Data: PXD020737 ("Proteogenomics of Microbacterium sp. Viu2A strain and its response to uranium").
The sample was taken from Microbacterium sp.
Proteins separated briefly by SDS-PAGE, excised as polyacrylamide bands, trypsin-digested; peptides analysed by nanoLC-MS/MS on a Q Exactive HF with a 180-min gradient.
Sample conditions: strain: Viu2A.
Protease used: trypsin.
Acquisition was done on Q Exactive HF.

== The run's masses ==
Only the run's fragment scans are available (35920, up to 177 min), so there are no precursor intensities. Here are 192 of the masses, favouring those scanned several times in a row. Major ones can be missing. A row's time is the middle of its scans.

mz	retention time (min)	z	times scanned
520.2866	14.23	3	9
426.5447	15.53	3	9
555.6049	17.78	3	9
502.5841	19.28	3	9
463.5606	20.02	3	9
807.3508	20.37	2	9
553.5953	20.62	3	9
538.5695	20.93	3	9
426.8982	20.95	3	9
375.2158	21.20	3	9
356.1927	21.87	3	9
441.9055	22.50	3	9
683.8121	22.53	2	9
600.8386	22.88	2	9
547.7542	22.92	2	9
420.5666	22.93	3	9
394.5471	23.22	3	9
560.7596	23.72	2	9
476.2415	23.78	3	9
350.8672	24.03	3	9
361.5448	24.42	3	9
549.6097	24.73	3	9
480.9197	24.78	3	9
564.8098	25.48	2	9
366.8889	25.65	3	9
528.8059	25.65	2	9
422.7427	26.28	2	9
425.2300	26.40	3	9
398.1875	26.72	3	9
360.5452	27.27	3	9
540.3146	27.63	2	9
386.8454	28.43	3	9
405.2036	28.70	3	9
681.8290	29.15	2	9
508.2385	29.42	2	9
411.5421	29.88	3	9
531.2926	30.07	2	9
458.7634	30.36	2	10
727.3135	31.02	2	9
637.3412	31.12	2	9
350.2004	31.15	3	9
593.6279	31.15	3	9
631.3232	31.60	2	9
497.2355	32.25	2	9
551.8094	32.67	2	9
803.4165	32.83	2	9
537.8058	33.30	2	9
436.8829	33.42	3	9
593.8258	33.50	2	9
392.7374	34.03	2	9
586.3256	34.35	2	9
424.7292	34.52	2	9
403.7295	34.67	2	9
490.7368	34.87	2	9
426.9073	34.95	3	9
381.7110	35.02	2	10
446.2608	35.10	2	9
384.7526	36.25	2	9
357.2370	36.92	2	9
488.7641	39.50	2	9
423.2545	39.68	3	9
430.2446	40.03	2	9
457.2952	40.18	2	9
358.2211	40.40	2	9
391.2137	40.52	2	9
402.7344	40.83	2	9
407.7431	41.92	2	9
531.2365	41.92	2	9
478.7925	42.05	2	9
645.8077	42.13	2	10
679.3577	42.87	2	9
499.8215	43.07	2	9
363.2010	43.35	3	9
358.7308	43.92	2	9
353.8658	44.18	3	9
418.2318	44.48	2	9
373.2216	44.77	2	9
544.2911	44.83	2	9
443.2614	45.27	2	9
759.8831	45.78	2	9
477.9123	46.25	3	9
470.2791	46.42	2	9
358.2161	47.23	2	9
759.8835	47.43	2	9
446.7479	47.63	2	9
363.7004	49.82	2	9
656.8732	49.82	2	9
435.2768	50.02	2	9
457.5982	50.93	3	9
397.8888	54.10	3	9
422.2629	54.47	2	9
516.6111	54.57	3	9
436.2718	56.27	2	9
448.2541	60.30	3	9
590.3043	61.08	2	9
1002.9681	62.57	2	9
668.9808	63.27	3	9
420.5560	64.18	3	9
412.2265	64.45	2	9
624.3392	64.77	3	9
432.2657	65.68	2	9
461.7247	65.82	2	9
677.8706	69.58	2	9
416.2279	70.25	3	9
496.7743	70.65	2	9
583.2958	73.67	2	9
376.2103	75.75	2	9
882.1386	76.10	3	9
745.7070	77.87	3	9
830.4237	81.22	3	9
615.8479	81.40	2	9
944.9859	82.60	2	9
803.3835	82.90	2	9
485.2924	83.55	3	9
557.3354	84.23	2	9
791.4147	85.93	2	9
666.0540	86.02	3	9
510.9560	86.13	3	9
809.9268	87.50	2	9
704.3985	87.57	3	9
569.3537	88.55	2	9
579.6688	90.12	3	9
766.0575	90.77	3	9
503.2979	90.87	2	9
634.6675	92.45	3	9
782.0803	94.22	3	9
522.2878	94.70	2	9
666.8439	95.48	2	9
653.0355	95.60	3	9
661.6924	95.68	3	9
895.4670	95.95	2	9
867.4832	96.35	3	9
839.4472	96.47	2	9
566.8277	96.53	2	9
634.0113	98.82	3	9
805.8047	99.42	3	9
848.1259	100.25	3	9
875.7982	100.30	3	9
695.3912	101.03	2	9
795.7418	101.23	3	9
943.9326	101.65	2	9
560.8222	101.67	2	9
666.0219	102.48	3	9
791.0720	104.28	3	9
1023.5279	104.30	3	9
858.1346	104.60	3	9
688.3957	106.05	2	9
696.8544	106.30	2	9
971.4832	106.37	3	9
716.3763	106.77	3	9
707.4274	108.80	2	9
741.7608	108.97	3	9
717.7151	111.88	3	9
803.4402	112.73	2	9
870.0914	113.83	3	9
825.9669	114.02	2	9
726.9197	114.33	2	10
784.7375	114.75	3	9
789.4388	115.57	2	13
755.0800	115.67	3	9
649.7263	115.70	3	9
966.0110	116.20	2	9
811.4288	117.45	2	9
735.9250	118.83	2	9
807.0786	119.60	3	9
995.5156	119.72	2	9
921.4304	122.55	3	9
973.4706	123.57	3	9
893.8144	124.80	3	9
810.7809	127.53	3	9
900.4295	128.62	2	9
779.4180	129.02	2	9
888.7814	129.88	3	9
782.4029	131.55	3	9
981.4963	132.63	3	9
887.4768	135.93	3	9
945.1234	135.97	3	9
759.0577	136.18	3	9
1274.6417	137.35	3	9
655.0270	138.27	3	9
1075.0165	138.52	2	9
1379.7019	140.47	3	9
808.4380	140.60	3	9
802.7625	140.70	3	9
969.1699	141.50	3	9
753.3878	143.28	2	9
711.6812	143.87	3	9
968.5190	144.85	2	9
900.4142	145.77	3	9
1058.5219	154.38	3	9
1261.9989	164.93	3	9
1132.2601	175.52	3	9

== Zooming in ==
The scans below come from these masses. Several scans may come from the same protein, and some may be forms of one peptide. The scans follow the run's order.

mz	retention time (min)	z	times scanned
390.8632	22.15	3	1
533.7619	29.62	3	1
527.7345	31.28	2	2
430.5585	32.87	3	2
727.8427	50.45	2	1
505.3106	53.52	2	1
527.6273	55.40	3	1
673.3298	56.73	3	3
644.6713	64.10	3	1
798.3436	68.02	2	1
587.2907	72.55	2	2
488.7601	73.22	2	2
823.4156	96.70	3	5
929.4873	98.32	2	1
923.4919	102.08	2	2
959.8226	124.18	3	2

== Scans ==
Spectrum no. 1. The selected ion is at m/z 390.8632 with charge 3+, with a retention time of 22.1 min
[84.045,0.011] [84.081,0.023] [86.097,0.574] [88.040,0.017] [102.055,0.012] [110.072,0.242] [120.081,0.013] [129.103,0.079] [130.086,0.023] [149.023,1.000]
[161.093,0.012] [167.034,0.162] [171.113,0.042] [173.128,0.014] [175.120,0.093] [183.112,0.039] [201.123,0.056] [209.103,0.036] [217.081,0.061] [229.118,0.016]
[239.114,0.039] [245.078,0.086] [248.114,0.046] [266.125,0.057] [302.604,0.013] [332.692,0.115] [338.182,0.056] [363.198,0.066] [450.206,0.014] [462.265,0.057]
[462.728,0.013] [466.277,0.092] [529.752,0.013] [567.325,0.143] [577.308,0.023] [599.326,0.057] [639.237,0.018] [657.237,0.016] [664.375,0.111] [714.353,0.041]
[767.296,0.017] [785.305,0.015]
Fragment assignments:
175.12 y1
363.20 y3
462.27 y4
599.33 y5
714.35 y6
229.12 b2
462.73 y8-H2O^2+
201.12 a2
84.05 imm. E-H2O
86.10 imm. L/I
88.04 imm. D
102.06 imm. E
110.07 imm. H
Rank 1: LDEVDHVSTR
ID confidence: very strong, 99%
Source protein: DivIVA domain-containing protein (PWF71_08850, A0AAJ5V8V8, Microbacterium maritypicum)

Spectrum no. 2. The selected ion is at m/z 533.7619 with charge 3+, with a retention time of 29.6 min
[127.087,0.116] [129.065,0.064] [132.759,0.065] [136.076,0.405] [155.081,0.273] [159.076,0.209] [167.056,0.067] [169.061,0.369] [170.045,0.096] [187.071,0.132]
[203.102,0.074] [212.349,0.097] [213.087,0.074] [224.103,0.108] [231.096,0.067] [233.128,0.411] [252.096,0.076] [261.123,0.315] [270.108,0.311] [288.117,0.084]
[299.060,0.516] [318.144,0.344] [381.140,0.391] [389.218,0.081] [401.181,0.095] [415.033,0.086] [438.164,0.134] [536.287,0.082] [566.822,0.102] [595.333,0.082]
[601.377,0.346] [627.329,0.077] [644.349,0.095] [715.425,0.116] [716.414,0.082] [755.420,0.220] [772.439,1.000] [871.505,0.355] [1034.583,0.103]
Fragment assignments: nothing assigned
Rank 1: no reliable match

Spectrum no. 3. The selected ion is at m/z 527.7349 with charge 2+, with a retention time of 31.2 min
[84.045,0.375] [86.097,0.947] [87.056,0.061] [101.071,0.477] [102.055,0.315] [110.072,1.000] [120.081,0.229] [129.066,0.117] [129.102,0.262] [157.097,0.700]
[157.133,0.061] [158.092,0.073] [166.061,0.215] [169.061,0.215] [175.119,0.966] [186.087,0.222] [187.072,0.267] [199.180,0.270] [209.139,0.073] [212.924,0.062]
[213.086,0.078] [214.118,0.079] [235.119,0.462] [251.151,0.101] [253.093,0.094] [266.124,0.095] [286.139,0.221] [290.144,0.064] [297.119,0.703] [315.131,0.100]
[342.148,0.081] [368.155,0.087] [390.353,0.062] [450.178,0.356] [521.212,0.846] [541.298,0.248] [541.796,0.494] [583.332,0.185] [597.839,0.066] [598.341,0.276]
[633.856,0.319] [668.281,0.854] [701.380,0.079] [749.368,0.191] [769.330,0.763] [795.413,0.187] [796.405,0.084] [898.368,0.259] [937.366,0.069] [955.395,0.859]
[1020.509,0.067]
Fragment assignments:
175.12 y1
290.14 y2
450.18 y3
521.21 y4
668.28 y5
769.33 y6
898.37 y7
955.40 y8
157.10 b2
286.14 b3
158.09 y1-NH3
129.10 a2
169.06 int GE-H2O
187.07 int GE
84.05 imm. E-H2O
102.06 imm. E
120.08 imm. F
Rank 1: VGETFAC(+57.02)DR
ID confidence: very strong, 99%
Source protein: ornithine aminotransferase (rocD, A0A4Y4BBV9, Microbacterium maritypicum)

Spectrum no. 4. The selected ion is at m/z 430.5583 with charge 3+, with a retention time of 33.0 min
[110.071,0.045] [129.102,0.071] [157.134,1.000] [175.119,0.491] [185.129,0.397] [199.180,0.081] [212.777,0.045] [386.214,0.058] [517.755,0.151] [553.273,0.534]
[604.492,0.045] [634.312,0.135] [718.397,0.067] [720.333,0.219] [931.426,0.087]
Fragment assignments:
175.12 y1
720.33 y6
517.76 y9^2+
553.27 y10^2+
185.13 b2
157.13 a2
386.21 int ASAR
Rank 1: ALASARPGEFDR
ID confidence: strong, 90%
Source protein: Transcription antitermination factor NusB (PWF71_08155, A0AAJ6ARH7, Microbacterium maritypicum)

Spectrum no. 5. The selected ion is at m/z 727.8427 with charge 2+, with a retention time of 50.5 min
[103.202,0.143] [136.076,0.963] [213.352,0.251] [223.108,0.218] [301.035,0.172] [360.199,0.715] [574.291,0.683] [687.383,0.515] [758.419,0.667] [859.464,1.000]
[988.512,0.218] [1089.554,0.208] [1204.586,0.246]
Fragment assignments:
360.20 y4
574.29 y6
687.38 y7
758.42 y8
859.46 y9
988.51 y10
1089.55 y11
1204.59 y12
223.11 a2
136.08 imm. Y
Rank 1: YSDTETAIVDGAGR
ID confidence: very strong, 99%
Source protein: 1,4-dihydroxy-2-naphthoyl-CoA synthase (NMQ05_03820, A0ACD4B834, Microbacterium maritypicum)

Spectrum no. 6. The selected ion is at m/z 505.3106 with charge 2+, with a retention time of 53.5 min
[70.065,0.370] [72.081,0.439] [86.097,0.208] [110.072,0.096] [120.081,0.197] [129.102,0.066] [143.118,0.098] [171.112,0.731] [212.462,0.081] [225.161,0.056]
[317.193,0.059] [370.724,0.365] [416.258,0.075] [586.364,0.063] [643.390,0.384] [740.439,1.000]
Fragment assignments:
317.19 y3
416.26 y4
586.36 y6
643.39 y7
740.44 y8
370.72 y8^2+
171.11 b2
143.12 a2
70.07 imm. P
72.08 imm. V
86.10 imm. L/I
Rank 1: VAVPGGIVAAR
ID confidence: very strong, 99%
Source protein: Class I SAM-dependent methyltransferase (PWF71_03935, A0AAJ6ARH3, Microbacterium maritypicum)

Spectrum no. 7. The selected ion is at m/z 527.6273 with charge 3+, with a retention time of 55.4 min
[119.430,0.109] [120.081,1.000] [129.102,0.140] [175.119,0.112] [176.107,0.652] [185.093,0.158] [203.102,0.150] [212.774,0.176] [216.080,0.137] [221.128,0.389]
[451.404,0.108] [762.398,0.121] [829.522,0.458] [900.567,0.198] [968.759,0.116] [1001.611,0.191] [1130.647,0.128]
Fragment assignments:
175.12 y1
829.52 y7
900.57 y8
1001.61 y9
1130.65 y10
221.13 a2
185.09 int TT-H2O
203.10 int TT
120.08 imm. F
Rank 1: FTTTETASLNVIKR
ID confidence: strong, 90%
Source protein: Transcriptional regulator NrdR (nrdR, A0ACD4BAF9, Microbacterium maritypicum)

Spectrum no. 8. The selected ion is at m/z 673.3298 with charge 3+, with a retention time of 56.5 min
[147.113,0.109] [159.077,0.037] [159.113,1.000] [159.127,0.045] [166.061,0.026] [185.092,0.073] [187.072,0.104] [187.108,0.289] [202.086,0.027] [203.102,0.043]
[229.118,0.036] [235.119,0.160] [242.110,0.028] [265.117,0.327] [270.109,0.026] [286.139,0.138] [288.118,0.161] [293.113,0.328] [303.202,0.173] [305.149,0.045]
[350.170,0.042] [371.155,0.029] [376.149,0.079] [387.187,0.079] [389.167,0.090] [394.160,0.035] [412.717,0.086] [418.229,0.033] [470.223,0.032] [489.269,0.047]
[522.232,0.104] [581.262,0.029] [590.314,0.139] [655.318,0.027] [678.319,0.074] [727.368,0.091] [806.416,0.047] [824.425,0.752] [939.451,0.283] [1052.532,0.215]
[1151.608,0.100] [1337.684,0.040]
Fragment assignments:
147.11 y1
303.20 y3
418.23 y4
489.27 y5
590.31 y6
727.37 y7
824.43 y8
412.72 y8^2+
939.45 y9
1052.53 y10
1151.61 y11
187.11 b2
350.17 b3
806.42 y8-H2O
159.11 a2
159.08 int TG
185.09 int TT-H2O
187.07 int GE
203.10 int TT
229.12 int EV
235.12 int PH
265.12 int YE-CO
270.11 int TGE-H2O
286.14 int GEV
288.12 int TGE
293.11 int YE
376.15 int YET-H2O
387.19 int TGEV
389.17 int ETTG
394.16 int YET
522.23 int PHTAD
Rank 1: SVYETTGEVIDPHTADGVK
ID confidence: very strong, 99%
Source protein: Threonine synthase (thrC, A0A4Y4B651, Microbacterium maritypicum)

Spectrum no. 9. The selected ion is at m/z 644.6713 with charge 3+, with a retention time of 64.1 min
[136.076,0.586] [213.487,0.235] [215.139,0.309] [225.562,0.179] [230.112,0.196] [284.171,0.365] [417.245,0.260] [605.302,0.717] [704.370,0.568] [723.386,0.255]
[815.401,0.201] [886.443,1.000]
Fragment assignments:
284.17 y2
605.30 y5
704.37 y6
886.44 b9
815.40 y7-NH3
215.14 int LT
230.11 int TQ
136.08 imm. Y
Rank 1: GILHTSGGYLTQVAYSHK
ID confidence: strong, 90%
Source protein: Acetyl-coenzyme A synthetase (acsA, A0A4Y4B1X9, Microbacterium maritypicum)

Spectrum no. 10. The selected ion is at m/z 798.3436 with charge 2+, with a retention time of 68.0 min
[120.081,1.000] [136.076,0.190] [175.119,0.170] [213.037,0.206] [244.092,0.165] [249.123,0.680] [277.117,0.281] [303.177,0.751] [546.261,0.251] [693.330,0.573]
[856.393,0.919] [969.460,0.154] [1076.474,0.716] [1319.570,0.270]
Fragment assignments:
175.12 y1
303.18 y3
546.26 y6
693.33 y7
856.39 y8
1076.47 y10
1319.57 y12
277.12 b2
249.12 a2
244.09 int DQ
120.08 imm. F
136.08 imm. Y
Rank 1: FEDQGYYFAGDGAR
ID confidence: very strong, 99%
Source protein: Acetyl-coenzyme A synthetase (acsA, A0A4Y4B1X9, Microbacterium maritypicum)

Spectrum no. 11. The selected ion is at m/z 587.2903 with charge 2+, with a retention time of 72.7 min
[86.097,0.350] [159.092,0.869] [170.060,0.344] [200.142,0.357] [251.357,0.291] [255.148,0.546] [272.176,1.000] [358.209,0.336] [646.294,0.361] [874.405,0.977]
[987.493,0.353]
Fragment assignments:
358.21 y4
646.29 y7
874.41 y9
987.49 y10
272.18 a2
86.10 imm. L/I
159.09 imm. W
Rank 1: WLDLC(+57.02)AGPGGK
ID confidence: strong, 90%
Source protein: Transcription antitermination factor NusB (PWF71_08155, A0AAJ6ARH7, Microbacterium maritypicum)

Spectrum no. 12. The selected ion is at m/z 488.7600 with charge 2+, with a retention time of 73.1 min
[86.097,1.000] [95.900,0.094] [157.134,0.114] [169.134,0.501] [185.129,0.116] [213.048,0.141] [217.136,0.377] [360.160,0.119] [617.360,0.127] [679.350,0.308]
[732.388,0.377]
Fragment assignments:
617.36 y5
732.39 y6
360.16 b3
217.14 a2
86.10 imm. L/I
Rank 1: LMDLLESR
ID confidence: strong, 90%
Source protein: DNA translocase FtsK (PWF71_09565, A0AAJ5SEI1, Microbacterium maritypicum)

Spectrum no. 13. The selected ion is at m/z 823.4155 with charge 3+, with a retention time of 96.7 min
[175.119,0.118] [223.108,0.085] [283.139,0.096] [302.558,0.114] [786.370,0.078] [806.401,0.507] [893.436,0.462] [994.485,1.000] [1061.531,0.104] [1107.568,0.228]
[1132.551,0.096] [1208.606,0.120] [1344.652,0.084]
Fragment assignments:
175.12 y1
806.40 y6
893.44 y7
994.49 y8
1107.57 y9
1208.61 y10
1061.53 b9
1344.65 b12-NH3
Rank 1: KFPPSEEFVAQTITSPELYER
ID confidence: strong, 90%
Source protein: Acetyl-coenzyme A synthetase (acsA, A0A4Y4B1X9, Microbacterium maritypicum)

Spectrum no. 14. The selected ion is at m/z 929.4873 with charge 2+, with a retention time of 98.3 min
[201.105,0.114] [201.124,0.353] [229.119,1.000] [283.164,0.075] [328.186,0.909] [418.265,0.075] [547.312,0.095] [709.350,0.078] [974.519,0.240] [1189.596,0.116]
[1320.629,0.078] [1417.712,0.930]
Fragment assignments:
418.27 y4
547.31 y5
974.52 y10
1189.60 y12
1320.63 y13
1417.71 y14
709.35 y14^2+
229.12 b2
328.19 b3
201.12 a2
Rank 1: DLVLPMNTGAEAVETGIK
ID confidence: strong, 90%
Source protein: ornithine aminotransferase (rocD, A0A4Y4BBV9, Microbacterium maritypicum)

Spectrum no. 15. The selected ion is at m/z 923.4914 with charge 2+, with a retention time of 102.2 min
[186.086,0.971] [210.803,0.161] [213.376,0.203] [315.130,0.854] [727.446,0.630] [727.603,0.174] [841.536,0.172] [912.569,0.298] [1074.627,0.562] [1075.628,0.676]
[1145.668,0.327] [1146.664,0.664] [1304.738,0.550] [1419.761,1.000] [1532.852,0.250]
Fragment assignments:
727.45 y7
1074.63 y10
1145.67 y11
186.09 b2
315.13 b3
1075.63 y10 isotope
Rank 1: NAEIDGTAYALPLIASAR
ID confidence: strong, 90%
Source protein: Extracellular solute-binding protein (F6W70_16280, A0AAD3ZXR0, Microbacterium maritypicum)

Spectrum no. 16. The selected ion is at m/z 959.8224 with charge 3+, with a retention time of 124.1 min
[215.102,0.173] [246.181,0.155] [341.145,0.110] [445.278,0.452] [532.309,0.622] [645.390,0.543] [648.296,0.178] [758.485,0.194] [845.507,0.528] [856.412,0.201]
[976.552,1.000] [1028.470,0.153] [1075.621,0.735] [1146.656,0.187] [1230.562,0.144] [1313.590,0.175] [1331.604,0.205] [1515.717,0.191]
Fragment assignments:
246.18 y2
445.28 y4
532.31 y5
645.39 y6
758.49 y7
845.51 y8
976.55 y9
1075.62 y10
1146.66 y11
215.10 b2
856.41 b8
1028.47 b10
1230.56 b12
1331.60 b13
1515.72 b15
1313.59 b13-H2O
Rank 1: DVAEGREVGDTTTLADTAVMSIISAQVK
ID confidence: very strong, 99%
Source protein: Acetyl-coenzyme A synthetase (acsA, A0A4Y4B1X9, Microbacterium maritypicum)

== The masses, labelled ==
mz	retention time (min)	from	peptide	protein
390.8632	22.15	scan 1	LDEVDHVSTR	DivIVA domain-containing protein (A0AAJ5V8V8)
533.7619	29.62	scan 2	unknown	-
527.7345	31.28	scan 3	VGETFAC(+57.02)DR	rocD
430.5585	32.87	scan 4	ALASARPGEFDR	Transcription antitermination factor NusB (A0AAJ6ARH7)
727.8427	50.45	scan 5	YSDTETAIVDGAGR	1,4-dihydroxy-2-naphthoyl-CoA synthase (A0ACD4B834)
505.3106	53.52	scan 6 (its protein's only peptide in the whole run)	VAVPGGIVAAR	Class I SAM-dependent methyltransferase (A0AAJ6ARH3) (rests on one peptide)
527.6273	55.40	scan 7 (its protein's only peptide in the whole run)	FTTTETASLNVIKR	nrdR (rests on one peptide)
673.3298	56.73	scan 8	SVYETTGEVIDPHTADGVK	thrC
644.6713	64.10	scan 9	GILHTSGGYLTQVAYSHK	acsA
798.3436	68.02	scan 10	FEDQGYYFAGDGAR	acsA
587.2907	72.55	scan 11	WLDLC(+57.02)AGPGGK	Transcription antitermination factor NusB (A0AAJ6ARH7)
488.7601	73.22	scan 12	LMDLLESR	DNA translocase FtsK (A0AAJ5SEI1)
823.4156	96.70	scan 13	KFPPSEEFVAQTITSPELYER	acsA
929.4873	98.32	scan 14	DLVLPMNTGAEAVETGIK	rocD
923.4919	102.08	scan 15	NAEIDGTAYALPLIASAR	Extracellular solute-binding protein (A0AAD3ZXR0)
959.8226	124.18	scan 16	DVAEGREVGDTTTLADTAVMSIISAQVK	acsA

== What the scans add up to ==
- Scans 3 and 14: 2 peptides of ornithine aminotransferase (rocD, A0A4Y4BBV9, Microbacterium maritypicum). These scans cover residues 99-116 and 236-244 of its 401 residues.
- Scans 4 and 11: 2 peptides of Transcription antitermination factor NusB (PWF71_08155, A0AAJ6ARH7, Microbacterium maritypicum). These scans cover residues 291-301 and 349-360 of its 499 residues.
- Scans 9, 10, 13 and 16: 4 peptides of Acetyl-coenzyme A synthetase (acsA, A0A4Y4B1X9, Microbacterium maritypicum). These scans cover residues 14-34, 278-295, 498-511 and 628-655 of its 655 residues.